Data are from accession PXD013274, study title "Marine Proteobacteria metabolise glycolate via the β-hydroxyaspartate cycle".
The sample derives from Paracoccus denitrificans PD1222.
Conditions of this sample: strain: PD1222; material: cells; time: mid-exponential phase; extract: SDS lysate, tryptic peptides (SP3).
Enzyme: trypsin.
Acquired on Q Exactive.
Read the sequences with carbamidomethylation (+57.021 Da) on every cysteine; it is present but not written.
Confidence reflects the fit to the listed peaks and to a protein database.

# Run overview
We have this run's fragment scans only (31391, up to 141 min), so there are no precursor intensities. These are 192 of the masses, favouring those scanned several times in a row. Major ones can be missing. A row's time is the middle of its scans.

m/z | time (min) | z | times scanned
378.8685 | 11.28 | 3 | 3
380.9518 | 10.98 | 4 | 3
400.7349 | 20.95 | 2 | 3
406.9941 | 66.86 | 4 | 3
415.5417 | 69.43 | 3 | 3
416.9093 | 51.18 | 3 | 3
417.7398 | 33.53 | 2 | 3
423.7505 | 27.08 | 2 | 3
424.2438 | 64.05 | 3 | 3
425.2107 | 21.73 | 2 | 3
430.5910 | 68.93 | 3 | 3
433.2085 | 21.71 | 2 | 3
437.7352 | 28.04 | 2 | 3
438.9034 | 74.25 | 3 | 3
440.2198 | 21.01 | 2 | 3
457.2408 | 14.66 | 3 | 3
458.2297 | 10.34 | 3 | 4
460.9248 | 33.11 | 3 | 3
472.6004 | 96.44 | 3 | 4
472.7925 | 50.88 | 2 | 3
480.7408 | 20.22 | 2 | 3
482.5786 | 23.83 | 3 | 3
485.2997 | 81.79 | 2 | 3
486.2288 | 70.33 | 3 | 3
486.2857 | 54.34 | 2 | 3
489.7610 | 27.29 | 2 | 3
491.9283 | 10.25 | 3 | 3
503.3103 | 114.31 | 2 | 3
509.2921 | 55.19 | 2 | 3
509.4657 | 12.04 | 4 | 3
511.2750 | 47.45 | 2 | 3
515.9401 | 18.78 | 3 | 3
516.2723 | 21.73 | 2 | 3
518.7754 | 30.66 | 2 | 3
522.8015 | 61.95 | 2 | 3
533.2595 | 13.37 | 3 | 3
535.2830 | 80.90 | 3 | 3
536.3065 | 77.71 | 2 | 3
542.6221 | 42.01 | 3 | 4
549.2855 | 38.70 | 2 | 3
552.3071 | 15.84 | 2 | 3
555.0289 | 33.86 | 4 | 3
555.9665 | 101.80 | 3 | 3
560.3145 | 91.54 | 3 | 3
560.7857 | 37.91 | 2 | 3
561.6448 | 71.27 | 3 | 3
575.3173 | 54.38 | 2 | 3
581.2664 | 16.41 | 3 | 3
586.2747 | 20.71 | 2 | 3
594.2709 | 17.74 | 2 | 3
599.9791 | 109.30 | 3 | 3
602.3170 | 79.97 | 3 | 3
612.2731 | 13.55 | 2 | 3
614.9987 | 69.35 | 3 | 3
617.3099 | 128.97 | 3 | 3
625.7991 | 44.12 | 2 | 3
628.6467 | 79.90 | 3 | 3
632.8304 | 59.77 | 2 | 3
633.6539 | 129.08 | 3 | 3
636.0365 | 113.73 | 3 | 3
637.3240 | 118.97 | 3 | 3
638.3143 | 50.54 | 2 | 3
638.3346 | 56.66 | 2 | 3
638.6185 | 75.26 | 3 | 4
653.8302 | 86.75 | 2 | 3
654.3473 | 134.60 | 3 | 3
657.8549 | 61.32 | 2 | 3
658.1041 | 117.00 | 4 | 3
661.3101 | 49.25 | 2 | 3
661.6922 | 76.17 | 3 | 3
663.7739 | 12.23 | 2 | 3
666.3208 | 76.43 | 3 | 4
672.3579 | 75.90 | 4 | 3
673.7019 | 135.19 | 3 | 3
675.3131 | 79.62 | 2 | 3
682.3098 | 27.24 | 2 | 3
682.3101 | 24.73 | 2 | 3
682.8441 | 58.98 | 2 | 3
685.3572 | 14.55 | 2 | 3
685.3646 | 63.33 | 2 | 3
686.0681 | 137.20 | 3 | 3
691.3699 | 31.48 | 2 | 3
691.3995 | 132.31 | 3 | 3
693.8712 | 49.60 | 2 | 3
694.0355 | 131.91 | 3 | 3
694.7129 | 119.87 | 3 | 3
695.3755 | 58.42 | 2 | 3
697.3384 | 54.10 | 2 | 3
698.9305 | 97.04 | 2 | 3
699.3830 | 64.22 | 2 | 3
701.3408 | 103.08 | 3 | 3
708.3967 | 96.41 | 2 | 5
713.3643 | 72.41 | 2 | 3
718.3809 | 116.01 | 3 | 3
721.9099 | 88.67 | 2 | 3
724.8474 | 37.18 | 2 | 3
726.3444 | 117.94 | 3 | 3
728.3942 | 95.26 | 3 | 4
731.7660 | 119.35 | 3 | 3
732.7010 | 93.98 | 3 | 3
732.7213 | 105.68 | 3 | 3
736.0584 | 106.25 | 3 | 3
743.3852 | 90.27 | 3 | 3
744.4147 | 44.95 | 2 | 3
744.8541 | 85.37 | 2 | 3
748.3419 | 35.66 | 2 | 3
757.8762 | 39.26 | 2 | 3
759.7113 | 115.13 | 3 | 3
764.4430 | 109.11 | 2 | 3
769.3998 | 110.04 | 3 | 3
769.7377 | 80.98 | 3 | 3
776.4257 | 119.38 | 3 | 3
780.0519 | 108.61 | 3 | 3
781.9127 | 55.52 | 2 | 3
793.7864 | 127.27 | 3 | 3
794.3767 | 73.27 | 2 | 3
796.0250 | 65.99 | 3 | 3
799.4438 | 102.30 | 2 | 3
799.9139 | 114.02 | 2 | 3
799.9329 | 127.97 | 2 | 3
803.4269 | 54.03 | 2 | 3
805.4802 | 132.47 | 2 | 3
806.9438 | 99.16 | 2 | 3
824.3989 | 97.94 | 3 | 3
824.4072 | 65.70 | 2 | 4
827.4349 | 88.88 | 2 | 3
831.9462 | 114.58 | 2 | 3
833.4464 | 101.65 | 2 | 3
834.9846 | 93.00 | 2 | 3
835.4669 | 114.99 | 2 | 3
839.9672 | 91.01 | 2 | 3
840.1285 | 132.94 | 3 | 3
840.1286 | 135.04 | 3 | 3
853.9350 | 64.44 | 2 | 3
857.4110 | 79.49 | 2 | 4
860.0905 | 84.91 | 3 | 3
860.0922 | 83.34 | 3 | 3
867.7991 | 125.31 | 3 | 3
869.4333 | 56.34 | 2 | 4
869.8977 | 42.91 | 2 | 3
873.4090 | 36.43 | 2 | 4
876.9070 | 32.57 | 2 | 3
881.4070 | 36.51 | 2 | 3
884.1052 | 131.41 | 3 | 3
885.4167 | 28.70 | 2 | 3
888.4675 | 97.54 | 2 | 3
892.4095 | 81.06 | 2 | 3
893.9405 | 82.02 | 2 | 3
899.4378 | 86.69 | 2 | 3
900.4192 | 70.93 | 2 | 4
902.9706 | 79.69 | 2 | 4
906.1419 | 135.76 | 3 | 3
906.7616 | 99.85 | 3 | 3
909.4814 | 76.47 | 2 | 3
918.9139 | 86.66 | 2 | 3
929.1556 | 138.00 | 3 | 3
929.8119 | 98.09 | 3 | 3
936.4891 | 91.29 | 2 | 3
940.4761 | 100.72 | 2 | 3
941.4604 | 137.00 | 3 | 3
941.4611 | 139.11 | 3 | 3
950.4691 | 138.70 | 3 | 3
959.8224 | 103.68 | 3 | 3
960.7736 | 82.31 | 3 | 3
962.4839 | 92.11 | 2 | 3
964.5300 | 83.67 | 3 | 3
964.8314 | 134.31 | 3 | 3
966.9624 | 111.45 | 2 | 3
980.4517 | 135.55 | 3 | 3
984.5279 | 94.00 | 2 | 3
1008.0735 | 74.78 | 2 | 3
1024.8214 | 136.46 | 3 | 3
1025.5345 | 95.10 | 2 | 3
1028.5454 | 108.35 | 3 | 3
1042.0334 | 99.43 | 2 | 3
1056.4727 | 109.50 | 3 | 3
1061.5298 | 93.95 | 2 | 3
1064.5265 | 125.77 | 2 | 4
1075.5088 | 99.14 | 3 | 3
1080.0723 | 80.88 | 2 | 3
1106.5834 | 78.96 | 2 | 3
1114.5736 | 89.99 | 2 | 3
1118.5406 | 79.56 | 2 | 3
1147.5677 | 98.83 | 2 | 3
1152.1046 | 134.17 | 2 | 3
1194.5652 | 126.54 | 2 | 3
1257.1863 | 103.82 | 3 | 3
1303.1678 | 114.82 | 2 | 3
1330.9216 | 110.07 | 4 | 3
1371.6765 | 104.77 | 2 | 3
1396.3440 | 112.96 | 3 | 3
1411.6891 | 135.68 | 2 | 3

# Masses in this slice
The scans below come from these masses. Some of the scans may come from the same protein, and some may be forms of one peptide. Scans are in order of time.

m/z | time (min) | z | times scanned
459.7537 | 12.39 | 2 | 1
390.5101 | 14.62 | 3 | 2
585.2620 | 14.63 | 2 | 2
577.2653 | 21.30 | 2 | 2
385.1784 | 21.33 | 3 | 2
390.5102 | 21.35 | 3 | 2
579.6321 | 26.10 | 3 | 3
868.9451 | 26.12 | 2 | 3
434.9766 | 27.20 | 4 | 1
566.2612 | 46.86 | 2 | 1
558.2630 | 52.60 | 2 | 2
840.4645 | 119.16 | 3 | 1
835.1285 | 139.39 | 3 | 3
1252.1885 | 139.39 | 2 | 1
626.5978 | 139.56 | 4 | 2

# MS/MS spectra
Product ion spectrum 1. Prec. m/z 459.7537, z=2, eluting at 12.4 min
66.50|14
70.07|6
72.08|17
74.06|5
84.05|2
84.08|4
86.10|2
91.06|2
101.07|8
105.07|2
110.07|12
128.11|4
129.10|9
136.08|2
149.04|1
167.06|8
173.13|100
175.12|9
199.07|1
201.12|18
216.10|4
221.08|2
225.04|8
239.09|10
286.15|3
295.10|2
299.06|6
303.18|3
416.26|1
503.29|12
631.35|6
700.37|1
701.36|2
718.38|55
Matched peaks: y_1 +R 175.12 | y_2 +Q 303.18 | y_3 +I 416.26 | y_4 +S 503.29 | y_5 +Q 631.35 | y_6 +S 718.38 | b_2 +TV 201.12 | y_2-NH3 286.15 | y_6-H2O 700.37 | y_6-NH3 701.36 | a_1 74.06 | a_2 173.13 | int SQ 216.10 | immonium V 72.08 | immonium Q-NH3 84.05 | immonium L/I 86.10 | immonium Q 101.07
Peptide candidates:
1) TVSQSIQR: 99%
Protein: Small ribosomal subunit protein uS2 (rpsB, A1B8E9)

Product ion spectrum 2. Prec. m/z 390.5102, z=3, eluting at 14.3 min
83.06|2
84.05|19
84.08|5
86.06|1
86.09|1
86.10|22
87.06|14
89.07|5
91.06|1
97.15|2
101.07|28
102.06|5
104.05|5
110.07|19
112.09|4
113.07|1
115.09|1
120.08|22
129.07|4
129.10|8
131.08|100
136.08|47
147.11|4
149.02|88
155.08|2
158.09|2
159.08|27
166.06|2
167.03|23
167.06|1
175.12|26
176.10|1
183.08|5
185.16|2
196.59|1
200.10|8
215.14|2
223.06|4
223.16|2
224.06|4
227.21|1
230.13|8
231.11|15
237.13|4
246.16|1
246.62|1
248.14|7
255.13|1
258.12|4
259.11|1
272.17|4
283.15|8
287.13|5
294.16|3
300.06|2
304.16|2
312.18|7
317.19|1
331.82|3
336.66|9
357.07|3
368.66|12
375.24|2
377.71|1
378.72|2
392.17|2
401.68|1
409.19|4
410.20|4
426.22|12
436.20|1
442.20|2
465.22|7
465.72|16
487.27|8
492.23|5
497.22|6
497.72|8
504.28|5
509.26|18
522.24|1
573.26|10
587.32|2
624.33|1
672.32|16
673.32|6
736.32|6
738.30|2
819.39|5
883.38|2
Matched peaks: y_1 +R 175.12 | y_2 +H 312.18 | y_3 +N 426.22 | y_4 +M[Oxidation] 573.26 | y_5 +Y 736.32 | y_5++ 368.66 | y_6 +F 883.38 | y_6++ 442.20 | b_2 +SA 159.08 | b_3 +Q 287.13 | y_1-NH3 158.09 | y_3-NH3 409.19 | y_4-CH4SO 509.26 | y_5-CH4SO 672.32 | y_5-CH4SO++ 336.66 | y_6-CH4SO 819.39 | y_6-CH4SO++ 410.20 | y_7-NH3++ 497.72 | a_2 131.08 | int AQ 200.10 | immonium Q-NH3 84.05 | immonium N 87.06 | immonium Q 101.07 | immonium M 104.05 | immonium H 110.07 | immonium R-NH3 112.09 | immonium F 120.08 | immonium Y 136.08
Peptide candidates:
1) SAQFYM[Oxidation]NHR: 99%
Protein: Small ribosomal subunit protein uS2 (rpsB, A1B8E9)

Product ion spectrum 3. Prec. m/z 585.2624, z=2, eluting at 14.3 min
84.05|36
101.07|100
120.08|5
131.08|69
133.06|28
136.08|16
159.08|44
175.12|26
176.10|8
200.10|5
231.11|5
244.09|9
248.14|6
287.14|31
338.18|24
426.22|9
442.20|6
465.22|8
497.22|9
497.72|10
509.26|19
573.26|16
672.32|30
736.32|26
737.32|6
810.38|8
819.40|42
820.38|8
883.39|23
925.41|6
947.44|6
Same neutral mass as scan 2, at another charge and at about the same time. Recurring here: that scan's b_2, b_3, y_1, y_3, y_4, y_5, y_6 and y_6++.
Matched peaks: y_1 +R 175.12 | y_3 +NH 426.22 | y_4 +M[Oxidation] 573.26 | y_5 +Y 736.32 | y_6 +F 883.39 | y_6++ 442.20 | b_2 +SA 159.08 | b_3 +Q 287.14 | y_4-CH4SO 509.26 | y_5-CH4SO 672.32 | y_6-CH4SO 819.40 | y_7-CH4SO 947.44 | y_7-NH3++ 497.72 | a_2 131.08 | int AQ 200.10 | immonium Q-NH3 84.05 | immonium Q 101.07 | immonium F 120.08 | immonium Y 136.08
Peptide candidates:
1) SAQFYM[Oxidation]NHR: 99%
Protein: Small ribosomal subunit protein uS2 (rpsB, A1B8E9)

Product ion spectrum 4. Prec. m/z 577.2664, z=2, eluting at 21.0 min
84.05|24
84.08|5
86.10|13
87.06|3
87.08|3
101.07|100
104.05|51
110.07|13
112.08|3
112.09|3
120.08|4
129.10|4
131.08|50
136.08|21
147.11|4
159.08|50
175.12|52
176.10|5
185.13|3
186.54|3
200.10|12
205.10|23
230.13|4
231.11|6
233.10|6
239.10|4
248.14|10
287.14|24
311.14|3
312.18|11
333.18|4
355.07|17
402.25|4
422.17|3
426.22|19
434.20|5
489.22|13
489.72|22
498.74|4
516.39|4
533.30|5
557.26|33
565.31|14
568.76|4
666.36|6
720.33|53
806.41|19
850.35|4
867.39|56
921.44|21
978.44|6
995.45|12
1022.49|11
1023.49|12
Relative to scan 2, the neutral mass is about 15.99 Da lighter. The peaks in common include scan 2's b_2, b_3, y_1, y_2 and y_3. Shifted by that mass: scan 2's y_4 to 557.26, y_5 to 720.33, y_6 to 867.39.
Matched peaks: y_1 +R 175.12 | y_2 +H 312.18 | y_3 +N 426.22 | y_4 +M 557.26 | y_5 +Y 720.33 | y_6 +F 867.39 | y_7 +Q 995.45 | b_2 +SA 159.08 | b_3 +Q 287.14 | b_4 +F 434.20 | y_7-NH3++ 489.72 | a_2 131.08 | precursor-NH3++ 568.76 | int AQ 200.10 | immonium Q-NH3 84.05 | immonium N 87.06 | immonium Q 101.07 | immonium M 104.05 | immonium H 110.07 | immonium R-NH3 112.09 | immonium F 120.08 | immonium Y 136.08
Peptide candidates:
1) SAQFYMNHR: 99%
Protein: Small ribosomal subunit protein uS2 (rpsB, A1B8E9)

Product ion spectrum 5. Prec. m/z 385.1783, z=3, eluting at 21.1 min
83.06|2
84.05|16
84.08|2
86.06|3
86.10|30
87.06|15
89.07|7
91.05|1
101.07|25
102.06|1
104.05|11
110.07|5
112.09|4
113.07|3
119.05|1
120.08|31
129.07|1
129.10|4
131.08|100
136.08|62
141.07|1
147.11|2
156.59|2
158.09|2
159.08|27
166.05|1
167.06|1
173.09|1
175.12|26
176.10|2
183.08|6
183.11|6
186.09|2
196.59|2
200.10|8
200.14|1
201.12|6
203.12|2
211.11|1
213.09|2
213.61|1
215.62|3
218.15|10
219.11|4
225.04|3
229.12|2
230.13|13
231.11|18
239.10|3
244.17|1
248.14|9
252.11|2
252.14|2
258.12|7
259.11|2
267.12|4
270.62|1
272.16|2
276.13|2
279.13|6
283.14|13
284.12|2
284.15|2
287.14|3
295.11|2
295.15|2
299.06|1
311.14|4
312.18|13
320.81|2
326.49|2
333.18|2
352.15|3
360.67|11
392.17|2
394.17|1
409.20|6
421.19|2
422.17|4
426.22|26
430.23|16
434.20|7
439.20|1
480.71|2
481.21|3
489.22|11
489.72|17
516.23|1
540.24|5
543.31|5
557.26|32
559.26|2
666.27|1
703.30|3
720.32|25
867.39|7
The same neutral mass as scan 4, at another charge and at about the same time. Recurring here: scan 4's b_3, b_4, y_1, y_2, y_3, y_4, y_5 and y_6.
Matched peaks: y_1 +R 175.12 | y_2 +H 312.18 | y_2++ 156.59 | y_3 +N 426.22 | y_3++ 213.61 | y_4 +M 557.26 | y_4++ 279.13 | y_5 +Y 720.32 | y_5++ 360.67 | y_6 +F 867.39 | b_2 +SA 159.08 | b_3 +Q 287.14 | b_4 +F 434.20 | y_1-NH3 158.09 | y_2-NH3 295.15 | y_3-NH3 409.20 | y_4-NH3 540.24 | y_4-NH3++ 270.62 | y_5-NH3 703.30 | y_5-NH3++ 352.15 | y_7-NH3++ 489.72 | b_2-H2O 141.07 | b_8-H2O++ 481.21 | a_2 131.08 | int AQ 200.10 | int QF-CO 248.14 | int NH 252.11 | int YM-CO 267.12 | int QF 276.13 | int FY-CO 283.14 | int YM 295.11 | int FY 311.14 | int QFY 439.20 | immonium Q-NH3 84.05 | immonium N 87.06 | immonium Q 101.07 | immonium M 104.05 | immonium H 110.07 | immonium R-NH3 112.09 | immonium F 120.08 | immonium Y 136.08
Peptide candidates:
1) SAQFYMNHR: 99%
Protein: Small ribosomal subunit protein uS2 (rpsB, A1B8E9)

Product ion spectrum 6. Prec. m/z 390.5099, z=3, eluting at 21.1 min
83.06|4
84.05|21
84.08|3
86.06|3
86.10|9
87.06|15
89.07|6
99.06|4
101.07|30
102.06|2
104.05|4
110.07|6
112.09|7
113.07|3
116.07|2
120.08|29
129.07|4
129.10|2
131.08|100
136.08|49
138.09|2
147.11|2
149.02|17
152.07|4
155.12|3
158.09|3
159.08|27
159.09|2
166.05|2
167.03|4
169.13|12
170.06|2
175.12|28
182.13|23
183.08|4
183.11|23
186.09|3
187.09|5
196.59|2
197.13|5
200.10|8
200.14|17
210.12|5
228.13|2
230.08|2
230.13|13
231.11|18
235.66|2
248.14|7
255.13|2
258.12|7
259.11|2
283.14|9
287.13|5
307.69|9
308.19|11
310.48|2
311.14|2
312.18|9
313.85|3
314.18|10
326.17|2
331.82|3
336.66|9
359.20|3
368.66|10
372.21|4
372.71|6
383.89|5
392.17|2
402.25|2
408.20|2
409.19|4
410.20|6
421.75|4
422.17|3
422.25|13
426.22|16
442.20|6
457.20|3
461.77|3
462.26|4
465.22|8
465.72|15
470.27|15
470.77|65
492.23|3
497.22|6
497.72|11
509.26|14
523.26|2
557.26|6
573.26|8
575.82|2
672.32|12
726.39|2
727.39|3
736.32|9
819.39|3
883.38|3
Same precursor as scan 2, but 7 min later. The peaks in common include scan 2's y_1, y_2, y_3, y_4, y_5, y_5++, y_6 and y_6++.
Matched peaks: y_1 +R 175.12 | y_2 +H 312.18 | y_3 +N 426.22 | y_4 +M[Oxidation] 573.26 | y_5 +Y 736.32 | y_5++ 368.66 | y_6 +F 883.38 | y_6++ 442.20 | b_2 +SA 159.08 | b_3 +Q 287.13 | y_1-NH3 158.09 | y_3-NH3 409.19 | y_4-CH4SO 509.26 | y_5-CH4SO 672.32 | y_5-CH4SO++ 336.66 | y_6-CH4SO 819.39 | y_6-CH4SO++ 410.20 | y_7-NH3++ 497.72 | a_2 131.08 | immonium Q-NH3 84.05 | immonium N 87.06 | immonium Q 101.07 | immonium M 104.05 | immonium H 110.07 | immonium R-NH3 112.09 | immonium F 120.08 | immonium Y 136.08
Peptide candidates:
1) SAQFYM[Oxidation]NHR: 99%
Protein: Small ribosomal subunit protein uS2 (rpsB, A1B8E9)

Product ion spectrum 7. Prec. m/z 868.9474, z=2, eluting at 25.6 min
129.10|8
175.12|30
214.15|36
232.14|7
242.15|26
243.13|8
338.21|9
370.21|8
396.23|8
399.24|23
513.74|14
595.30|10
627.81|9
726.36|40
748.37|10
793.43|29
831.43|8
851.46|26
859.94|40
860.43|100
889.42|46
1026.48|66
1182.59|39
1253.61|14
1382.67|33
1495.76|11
Matched peaks: y_1 +R 175.12 | y_6 726.36 | y_7 +Y 889.42 | y_8 +H 1026.48 | y_8++ 513.74 | y_10 +GV 1182.59 | y_11 +A 1253.61 | y_12 +E 1382.67 | y_13 +L 1495.76 | y_13++ 748.37 | b_2 +QL 242.15 | b_3-NH3 338.21 | b_6-NH3 595.30 | b_8-NH3 831.43 | a_2 214.15 | precursor-H2O++ 859.94 | precursor-NH3++ 860.43 | int LE 243.13
Peptide candidates:
1) QLLEAGVHYGHQTQR: 99%
Protein: Small ribosomal subunit protein uS2 (rpsB, A1B8E9)

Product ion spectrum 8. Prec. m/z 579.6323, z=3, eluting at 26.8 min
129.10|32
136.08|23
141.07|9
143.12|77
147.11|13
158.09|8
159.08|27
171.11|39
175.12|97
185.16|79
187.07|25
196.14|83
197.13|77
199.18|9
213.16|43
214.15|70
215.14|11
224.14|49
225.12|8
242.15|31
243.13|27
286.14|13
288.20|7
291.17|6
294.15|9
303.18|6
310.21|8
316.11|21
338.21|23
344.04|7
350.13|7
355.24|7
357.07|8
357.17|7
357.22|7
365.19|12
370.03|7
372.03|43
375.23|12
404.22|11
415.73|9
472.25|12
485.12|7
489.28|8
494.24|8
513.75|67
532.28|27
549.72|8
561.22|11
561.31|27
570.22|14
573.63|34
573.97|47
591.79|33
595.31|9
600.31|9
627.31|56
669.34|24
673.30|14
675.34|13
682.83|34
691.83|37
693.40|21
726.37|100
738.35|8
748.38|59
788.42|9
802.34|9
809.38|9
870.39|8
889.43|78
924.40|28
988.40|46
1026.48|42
The same neutral mass as scan 7, in a different charge state. Shared peaks include scan 7's b_2, y_1, y_6, y_7, y_8, y_8++ and y_13++.
Matched peaks: y_1 +R 175.12 | y_2 +Q 303.18 | y_3 +T 404.22 | y_4 +Q 532.28 | y_5 +H 669.34 | y_6 +G 726.37 | y_7 +Y 889.43 | y_8 +H 1026.48 | y_8++ 513.75 | y_10++ +GV 591.79 | y_11++ +A 627.31 | y_12++ +E 691.83 | y_13++ +L 748.38 | b_2 +QL 242.15 | b_3 +L 355.24 | y_1-NH3 158.09 | y_12-H2O++ 682.83 | b_2-H2O 224.14 | b_2-NH3 225.12 | b_3-NH3 338.21 | b_6-NH3 595.31 | b_7-H2O 693.40 | b_8-H2O++ 415.73 | a_2 214.15 | precursor-H2O+++ 573.63 | int LE-CO 215.14 | int LE 243.13 | int GVH 294.15 | int AGVH 365.19 | immonium Y 136.08 | precursor-H2O+++ 13C 573.97
Peptide candidates:
1) QLLEAGVHYGHQTQR: 99%
Protein: Small ribosomal subunit protein uS2 (rpsB, A1B8E9)

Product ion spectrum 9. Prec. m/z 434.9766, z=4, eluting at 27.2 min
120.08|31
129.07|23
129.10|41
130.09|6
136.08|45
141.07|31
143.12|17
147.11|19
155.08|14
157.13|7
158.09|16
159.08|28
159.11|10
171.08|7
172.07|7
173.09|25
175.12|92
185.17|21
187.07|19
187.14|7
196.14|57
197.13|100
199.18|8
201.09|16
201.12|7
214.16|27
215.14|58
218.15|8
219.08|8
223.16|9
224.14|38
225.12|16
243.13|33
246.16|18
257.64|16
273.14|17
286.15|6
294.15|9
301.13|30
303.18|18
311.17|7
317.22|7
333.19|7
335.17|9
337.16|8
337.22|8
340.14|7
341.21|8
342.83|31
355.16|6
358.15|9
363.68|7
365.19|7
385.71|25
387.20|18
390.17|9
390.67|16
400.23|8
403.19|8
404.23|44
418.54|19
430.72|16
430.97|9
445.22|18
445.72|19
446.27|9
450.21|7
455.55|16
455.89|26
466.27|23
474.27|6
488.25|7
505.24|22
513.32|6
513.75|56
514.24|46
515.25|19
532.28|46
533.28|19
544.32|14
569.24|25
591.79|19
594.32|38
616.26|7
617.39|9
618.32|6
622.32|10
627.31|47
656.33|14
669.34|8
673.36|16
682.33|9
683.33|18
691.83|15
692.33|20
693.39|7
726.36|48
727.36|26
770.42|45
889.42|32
The same neutral mass as scan 8, in a different charge state and at about the same time. Shared peaks include that scan's y_4, y_5, y_6, y_7, y_8++, y_10++, y_11++ and y_12++.
Matched peaks: y_1 +R 175.12 | y_2 +Q 303.18 | y_3 +T 404.23 | y_4 +Q 532.28 | y_5 +H 669.34 | y_5++ 335.17 | y_6 +G 726.36 | y_6++ 363.68 | y_7 +Y 889.42 | y_7++ 445.22 | y_8++ +H 513.75 | y_8+++ 342.83 | y_10++ +GV 591.79 | y_11++ +A 627.31 | y_11+++ 418.54 | y_12++ +E 691.83 | y_1-NH3 158.09 | y_2-NH3 286.15 | y_3-NH3 387.20 | y_4-NH3 515.25 | y_4-H2O++ 257.64 | y_12-NH3++ 683.33 | b_2-H2O 224.14 | b_2-NH3 225.12 | b_3-H2O 337.22 | b_4-H2O 466.27 | b_6-H2O 594.32 | b_7-H2O 693.39 | a_2 214.16 | precursor-NH3++++ 430.72 | int AG 129.07 | int EA-CO 173.09 | int EA 201.09 | int LE-CO 215.14 | int LE 243.13 | int HY-CO 273.14 | int GVH 294.15 | int HY 301.13 | int HYG 358.15 | int AGVH 365.19 | immonium Y 136.08 | precursor-NH3++++ 13C 430.97 | y_12++ 13C 692.33
Peptide candidates:
1) QLLEAGVHYGHQTQR: 99%
Protein: Small ribosomal subunit protein uS2 (rpsB, A1B8E9)

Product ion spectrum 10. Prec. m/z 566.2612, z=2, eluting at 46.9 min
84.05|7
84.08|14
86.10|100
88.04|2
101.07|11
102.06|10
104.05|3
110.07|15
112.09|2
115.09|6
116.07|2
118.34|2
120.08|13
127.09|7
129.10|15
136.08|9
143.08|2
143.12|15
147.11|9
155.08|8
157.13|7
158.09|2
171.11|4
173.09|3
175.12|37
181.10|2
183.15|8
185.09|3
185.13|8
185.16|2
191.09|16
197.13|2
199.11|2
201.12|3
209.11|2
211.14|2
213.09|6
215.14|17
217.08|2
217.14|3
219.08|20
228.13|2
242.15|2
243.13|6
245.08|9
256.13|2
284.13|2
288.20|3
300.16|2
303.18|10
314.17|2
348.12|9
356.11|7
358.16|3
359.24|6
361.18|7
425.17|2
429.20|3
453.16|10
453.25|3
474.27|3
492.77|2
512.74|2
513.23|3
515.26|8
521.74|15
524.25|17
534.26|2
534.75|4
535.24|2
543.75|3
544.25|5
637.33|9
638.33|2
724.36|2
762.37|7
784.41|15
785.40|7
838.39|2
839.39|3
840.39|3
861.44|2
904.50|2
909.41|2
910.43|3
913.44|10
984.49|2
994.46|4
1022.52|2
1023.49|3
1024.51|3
Matched peaks: y_1 +R 175.12 | y_3 +GE 361.18 | y_4 +Y 524.25 | y_5 +I 637.33 | y_6 +F 784.41 | y_7 +E 913.44 | y_8 +A 984.49 | b_2 +M[Oxidation]A 219.08 | b_3 +E 348.12 | y_1-NH3 158.09 | b_2-CH4SO 155.08 | b_3-CH4SO 284.13 | a_2 191.09 | precursor-CH4SO++ 534.26 | immonium E-H2O 84.05 | immonium L/I 86.10 | immonium E 102.06 | immonium M 104.05 | immonium R-NH3 112.09 | immonium F 120.08 | immonium Y 136.08
Peptide candidates:
1) M[Oxidation]AEFIYGER: 99%
Protein: Small ribosomal subunit protein uS2 (rpsB, A1B8E9)

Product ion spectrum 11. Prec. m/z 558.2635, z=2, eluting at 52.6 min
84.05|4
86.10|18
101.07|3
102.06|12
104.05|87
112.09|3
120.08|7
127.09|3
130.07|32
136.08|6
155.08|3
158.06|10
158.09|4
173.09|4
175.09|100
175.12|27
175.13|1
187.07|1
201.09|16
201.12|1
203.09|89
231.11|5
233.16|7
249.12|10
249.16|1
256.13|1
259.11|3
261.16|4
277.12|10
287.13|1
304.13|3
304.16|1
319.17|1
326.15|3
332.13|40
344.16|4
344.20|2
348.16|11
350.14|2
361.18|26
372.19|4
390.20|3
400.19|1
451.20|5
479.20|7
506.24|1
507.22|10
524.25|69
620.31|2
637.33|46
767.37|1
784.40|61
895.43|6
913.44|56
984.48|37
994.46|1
Compared with scan 10, this peptide measures about 16.00 Da lighter. Recurring here: scan 10's y_1, y_3, y_4, y_5, y_6, y_7 and y_8. Shifted by that mass: scan 10's b_2 to 203.09, b_3 to 332.13.
Matched peaks: y_1 +R 175.12 | y_2 +E 304.16 | y_3 +G 361.18 | y_4 +Y 524.25 | y_5 +I 637.33 | y_5++ 319.17 | y_6 +F 784.40 | y_7 +E 913.44 | y_8 +A 984.48 | b_2 +MA 203.09 | b_3 +E 332.13 | b_4 +F 479.20 | y_1-NH3 158.09 | y_2-NH3 287.13 | y_3-NH3 344.16 | y_4-H2O 506.24 | y_4-NH3 507.22 | y_5-NH3 620.31 | y_6-NH3 767.37 | y_7-H2O 895.43 | a_2 175.09 | a_3 304.13 | a_4 451.20 | int AE-CO 173.09 | int GE 187.07 | int AE 201.09 | int FI-CO 233.16 | int EF-CO 249.12 | int EF-H2O 259.11 | int FI 261.16 | int EF 277.12 | int AEF 348.16 | int EFI-H2O 372.19 | int EFI 390.20 | immonium E-H2O 84.05 | immonium L/I 86.10 | immonium E 102.06 | immonium M 104.05 | immonium R-NH3 112.09 | immonium F 120.08 | immonium Y 136.08
Peptide candidates:
1) MAEFIYGER: 99%
Protein: Small ribosomal subunit protein uS2 (rpsB, A1B8E9)

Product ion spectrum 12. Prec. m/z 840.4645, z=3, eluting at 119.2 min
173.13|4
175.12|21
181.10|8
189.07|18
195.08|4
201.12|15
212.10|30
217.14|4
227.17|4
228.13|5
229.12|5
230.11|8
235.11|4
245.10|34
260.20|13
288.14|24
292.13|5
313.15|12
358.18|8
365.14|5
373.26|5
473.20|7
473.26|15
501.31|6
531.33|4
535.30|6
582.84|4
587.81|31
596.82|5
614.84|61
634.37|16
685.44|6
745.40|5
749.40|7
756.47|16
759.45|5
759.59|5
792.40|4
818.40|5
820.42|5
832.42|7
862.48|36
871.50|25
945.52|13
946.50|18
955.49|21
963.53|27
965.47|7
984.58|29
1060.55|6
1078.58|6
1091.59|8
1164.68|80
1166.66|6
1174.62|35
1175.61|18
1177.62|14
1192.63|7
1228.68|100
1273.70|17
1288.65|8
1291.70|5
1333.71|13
Matched peaks: y_1 +R 175.12 | y_3 +VV 373.26 | y_4 +Q 501.31 | y_6 +AL 685.44 | y_7 +A 756.47 | y_8 +D 871.50 | y_9 +L 984.58 | y_11 +PM[Oxidation] 1228.68 | y_11++ 614.84 | b_5 535.30 | b_6 +V 634.37 | b_7 +D 749.40 | b_8 +L 862.48 | b_9 +T 963.53 | b_10 +Q 1091.59 | b_11 +T 1192.63 | b_11++ 596.82 | b_12 +V 1291.70 | y_11-CH4SO 1164.68 | y_11-CH4SO++ 582.84 | b_9-H2O 945.52 | b_9-NH3 946.50 | b_9-H2O++ 473.26 | b_11-H2O 1174.62 | b_11-NH3 1175.61 | b_11-H2O++ 587.81 | b_12-H2O 1273.70 | int TV-CO 173.13 | int TV 201.12 | int TQ-H2O 212.10 | int QV 228.13 | int DL 229.12 | int TQ 230.11 | int PM[Oxidation] 245.10 | int PM[Oxidation]L 358.18 | int PM[Oxidation]LD 473.20
Peptide candidates:
1) NGIHIVDLTQTVPM[Oxidation]LDAALQVVR: 90%
Protein: Small ribosomal subunit protein uS2 (rpsB, A1B8E9)

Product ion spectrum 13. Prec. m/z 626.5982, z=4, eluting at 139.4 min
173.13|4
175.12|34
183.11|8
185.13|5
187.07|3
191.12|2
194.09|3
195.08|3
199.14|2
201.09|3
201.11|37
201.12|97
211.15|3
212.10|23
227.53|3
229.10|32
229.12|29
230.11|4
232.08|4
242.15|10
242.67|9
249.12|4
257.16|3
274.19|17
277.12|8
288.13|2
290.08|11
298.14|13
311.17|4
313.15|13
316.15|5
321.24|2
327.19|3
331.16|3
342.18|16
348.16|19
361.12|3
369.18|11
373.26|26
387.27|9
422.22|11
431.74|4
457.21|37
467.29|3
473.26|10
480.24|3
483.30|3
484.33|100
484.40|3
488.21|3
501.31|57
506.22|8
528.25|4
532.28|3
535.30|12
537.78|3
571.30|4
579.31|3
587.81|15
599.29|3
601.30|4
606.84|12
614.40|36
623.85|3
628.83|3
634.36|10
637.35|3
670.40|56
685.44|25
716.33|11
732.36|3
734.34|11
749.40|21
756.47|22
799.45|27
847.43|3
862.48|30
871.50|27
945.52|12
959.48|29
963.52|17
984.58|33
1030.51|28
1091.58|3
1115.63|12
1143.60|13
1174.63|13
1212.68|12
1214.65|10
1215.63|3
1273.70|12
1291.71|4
Relative to scan 12, this peptide measures about 16.01 Da lighter. Shared peaks include scan 12's b_12, y_1, y_3, y_4, y_6, y_7, y_8 and y_9. Moved by the same mass, divided by the ion's charge: that scan's y_11 to 1212.68, y_11++ to 606.84.
Matched peaks: y_1 +R 175.12 | y_2 +V 274.19 | y_3 +V 373.26 | y_4 +Q 501.31 | y_5 +L 614.40 | y_6 +A 685.44 | y_7 +A 756.47 | y_8 +D 871.50 | y_9 +L 984.58 | y_10 +M 1115.63 | y_11 +P 1212.68 | y_11++ 606.84 | b_4 422.22 | b_5 +I 535.30 | b_6 +V 634.36 | b_7 +D 749.40 | b_8 +L 862.48 | b_8++ 431.74 | b_9 +T 963.52 | b_10 +Q 1091.58 | b_12 +TV 1291.71 | b_7-NH3 732.36 | b_9-H2O 945.52 | b_9-H2O++ 473.26 | b_10-NH3++ 537.78 | b_11-H2O 1174.63 | b_11-H2O++ 587.81 | b_12-H2O 1273.70 | b_12-H2O++ 637.35 | a_3 257.16 | int TQT-H2O 313.15 | int TQT 331.16 | int PML 342.18 | int PMLD 457.21 | int PMLDA 528.25 | int PMLDAA 599.29
Peptide candidates:
1) NGIHIVDLTQTVPMLDAALQVVR: 99%
Protein: Small ribosomal subunit protein uS2 (rpsB, A1B8E9)
Another precursor seems to contribute: DLSAFEALACEWPLVR (3+, m/z 626.31): b_2 229.12 | b_3 316.15 | y_3 387.27 | y_4 484.33 | y_5 670.40 | b_7 734.34 | y_6 799.45 | y_7 959.48 | y_8 1030.51 | y_9 1143.60

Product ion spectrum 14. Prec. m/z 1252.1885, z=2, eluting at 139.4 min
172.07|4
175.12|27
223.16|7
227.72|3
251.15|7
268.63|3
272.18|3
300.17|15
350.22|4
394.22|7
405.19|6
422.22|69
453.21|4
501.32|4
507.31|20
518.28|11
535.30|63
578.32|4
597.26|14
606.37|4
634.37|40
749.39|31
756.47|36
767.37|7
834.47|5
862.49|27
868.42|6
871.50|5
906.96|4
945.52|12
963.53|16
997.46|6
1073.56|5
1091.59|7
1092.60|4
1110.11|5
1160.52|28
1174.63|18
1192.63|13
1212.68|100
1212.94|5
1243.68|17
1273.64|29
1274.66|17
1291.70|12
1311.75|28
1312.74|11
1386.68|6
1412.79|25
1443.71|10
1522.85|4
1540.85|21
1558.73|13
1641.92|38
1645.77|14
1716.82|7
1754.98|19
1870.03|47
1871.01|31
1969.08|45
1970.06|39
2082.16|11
Same neutral mass as scan 13, at another charge and at about the same time. Shared peaks include scan 13's b_9, b_10, b_12, y_1, y_4, y_7, y_8 and y_11.
Matched peaks: y_1 +R 175.12 | y_4 +QVV 501.32 | y_7 +AAL 756.47 | y_8 +D 871.50 | y_11 +PML 1212.68 | y_12 +V 1311.75 | y_13 +T 1412.79 | y_14 +Q 1540.85 | y_15 +T 1641.92 | y_16 +L 1754.98 | y_17 +D 1870.03 | y_18 +V 1969.08 | y_19 +I 2082.16 | y_20++ +H 1110.11 | b_2 +NG 172.07 | b_4 +IH 422.22 | b_5 +I 535.30 | b_6 +V 634.37 | b_7 +D 749.39 | b_8 +L 862.49 | b_9 +T 963.53 | b_10 +Q 1091.59 | b_11 +T 1192.63 | b_12 +V 1291.70 | y_14-H2O 1522.85 | b_4-NH3 405.19 | b_5-NH3 518.28 | b_9-H2O 945.52 | b_10-H2O 1073.56 | b_11-H2O 1174.63 | b_12-NH3 1274.66 | a_4 394.22 | a_5 507.31 | a_6 606.37 | precursor-NH3++ 1243.68 | int IH-CO 223.16 | int IH 251.15 | int HIV 350.22
Peptide candidates:
1) NGIHIVDLTQTVPMLDAALQVVR: 99%
Protein: Small ribosomal subunit protein uS2 (rpsB, A1B8E9)

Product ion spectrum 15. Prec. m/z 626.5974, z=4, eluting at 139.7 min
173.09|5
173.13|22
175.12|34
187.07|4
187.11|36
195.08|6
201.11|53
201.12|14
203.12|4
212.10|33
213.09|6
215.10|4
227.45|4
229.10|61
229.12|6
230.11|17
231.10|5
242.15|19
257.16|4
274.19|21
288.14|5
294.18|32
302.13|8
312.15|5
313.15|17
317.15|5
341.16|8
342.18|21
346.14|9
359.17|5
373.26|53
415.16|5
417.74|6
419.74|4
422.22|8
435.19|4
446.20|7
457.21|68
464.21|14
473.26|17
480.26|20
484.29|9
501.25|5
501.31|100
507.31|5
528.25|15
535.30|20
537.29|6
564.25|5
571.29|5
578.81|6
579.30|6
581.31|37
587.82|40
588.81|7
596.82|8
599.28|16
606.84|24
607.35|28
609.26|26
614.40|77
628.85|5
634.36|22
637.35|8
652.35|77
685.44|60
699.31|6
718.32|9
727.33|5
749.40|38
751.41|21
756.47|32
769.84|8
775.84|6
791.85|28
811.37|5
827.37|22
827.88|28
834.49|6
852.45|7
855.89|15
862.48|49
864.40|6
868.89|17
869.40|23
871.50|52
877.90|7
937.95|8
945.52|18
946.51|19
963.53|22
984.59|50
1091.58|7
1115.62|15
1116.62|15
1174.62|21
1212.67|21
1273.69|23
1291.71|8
Same neutral mass as scan 14, at another charge and at about the same time. Shared peaks include that scan's b_9, b_10, b_12, y_1, y_4, y_7, y_8 and y_11.
Matched peaks: y_1 +R 175.12 | y_2 +V 274.19 | y_3 +V 373.26 | y_4 +Q 501.31 | y_5 +L 614.40 | y_6 +A 685.44 | y_7 +A 756.47 | y_8 +D 871.50 | y_9 +L 984.59 | y_10 +M 1115.62 | y_11 +P 1212.67 | y_11++ 606.84 | b_4 422.22 | b_5 +I 535.30 | b_7 +VD 749.40 | b_8 +L 862.48 | b_9 +T 963.53 | b_10 +Q 1091.58 | b_11++ +T 596.82 | b_12 +V 1291.71 | y_4-NH3 484.29 | b_9-H2O 945.52 | b_9-H2O++ 473.26 | b_10-H2O++ 537.29 | b_11-H2O 1174.62 | b_11-H2O++ 587.82 | b_12-H2O 1273.69 | b_12-H2O++ 637.35 | a_3 257.16 | a_5 507.31 | a_8 834.49 | int TV-CO 173.13 | int DA 187.07 | int VD-CO 187.11 | int PM-CO 201.11 | int TV 201.12 | int TQ-H2O 212.10 | int VD 215.10 | int PM 229.10 | int DL 229.12 | int TQ 230.11 | int LQ 242.15 | int PML 342.18 | int PMLD 457.21 | int PMLDA 528.25 | int PMLDAA 599.28 | y_11++ 13C 607.35 | y_10 13C 1116.62
Peptide candidates:
1) NGIHIVDLTQTVPMLDAALQVVR: 99%
Protein: Small ribosomal subunit protein uS2 (rpsB, A1B8E9)

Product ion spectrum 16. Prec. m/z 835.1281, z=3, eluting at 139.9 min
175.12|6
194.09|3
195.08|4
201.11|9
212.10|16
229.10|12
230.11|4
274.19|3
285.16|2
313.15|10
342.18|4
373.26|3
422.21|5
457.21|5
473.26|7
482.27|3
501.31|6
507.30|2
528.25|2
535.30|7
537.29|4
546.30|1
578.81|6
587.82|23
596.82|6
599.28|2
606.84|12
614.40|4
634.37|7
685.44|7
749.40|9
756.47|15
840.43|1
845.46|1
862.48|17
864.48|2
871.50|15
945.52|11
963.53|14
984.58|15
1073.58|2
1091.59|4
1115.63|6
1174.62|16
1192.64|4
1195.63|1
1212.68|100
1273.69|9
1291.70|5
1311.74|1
The same neutral mass as scan 14, in a different charge state and at about the same time. Recurring here: that scan's b_11, b_12, y_1, y_4, y_7, y_8, y_11 and y_12.
Matched peaks: y_1 +R 175.12 | y_2 +V 274.19 | y_3 +V 373.26 | y_4 +Q 501.31 | y_5 +L 614.40 | y_6 +A 685.44 | y_7 +A 756.47 | y_8 +D 871.50 | y_9 +L 984.58 | y_10 +M 1115.63 | y_11 +P 1212.68 | y_11++ 606.84 | y_12 +V 1311.74 | b_3 +NGI 285.16 | b_4 +H 422.21 | b_5 +I 535.30 | b_6 +V 634.37 | b_7 +D 749.40 | b_8 +L 862.48 | b_9 +T 963.53 | b_9++ 482.27 | b_10 +Q 1091.59 | b_10++ 546.30 | b_11 +T 1192.64 | b_11++ 596.82 | b_12 +V 1291.70 | b_8-NH3 845.46 | b_9-H2O 945.52 | b_9-H2O++ 473.26 | b_10-H2O 1073.58 | b_10-H2O++ 537.29 | b_11-H2O 1174.62 | b_11-H2O++ 587.82 | b_12-H2O 1273.69 | a_5 507.30 | int PM-CO 201.11 | int TQ-H2O 212.10 | int PM 229.10 | int TQ 230.11 | int PML 342.18 | int PMLD 457.21 | int PMLDAA 599.28
Peptide candidates:
1) NGIHIVDLTQTVPMLDAALQVVR: 99%
Protein: Small ribosomal subunit protein uS2 (rpsB, A1B8E9)

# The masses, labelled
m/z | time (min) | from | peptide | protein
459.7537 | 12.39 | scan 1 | TVSQSIQR | rpsB
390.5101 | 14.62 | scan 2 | SAQFYM[Oxidation]NHR | rpsB
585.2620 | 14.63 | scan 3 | SAQFYM[Oxidation]NHR | rpsB
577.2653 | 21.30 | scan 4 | SAQFYMNHR | rpsB
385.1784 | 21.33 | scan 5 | SAQFYMNHR | rpsB
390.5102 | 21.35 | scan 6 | SAQFYM[Oxidation]NHR | rpsB
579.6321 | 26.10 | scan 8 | QLLEAGVHYGHQTQR | rpsB
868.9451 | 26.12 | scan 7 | QLLEAGVHYGHQTQR | rpsB
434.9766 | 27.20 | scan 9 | QLLEAGVHYGHQTQR | rpsB
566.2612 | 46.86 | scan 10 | M[Oxidation]AEFIYGER | rpsB
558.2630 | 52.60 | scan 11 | MAEFIYGER | rpsB
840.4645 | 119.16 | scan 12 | NGIHIVDLTQTVPM[Oxidation]LDAALQVVR | rpsB
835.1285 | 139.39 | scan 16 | NGIHIVDLTQTVPMLDAALQVVR | rpsB
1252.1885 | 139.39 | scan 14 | NGIHIVDLTQTVPMLDAALQVVR | rpsB
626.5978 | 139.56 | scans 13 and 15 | NGIHIVDLTQTVPMLDAALQVVR | rpsB

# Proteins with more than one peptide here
- Scans 1, 2, 3, 4, 5, 6, 7, 8, 9, 10, 11, 12, 13, 14, 15 and 16: 5 peptides of Small ribosomal subunit protein uS2 (rpsB, A1B8E9). These scans cover residues 12-26, 31-62, 91-99 and 110-117 of its 261 residues.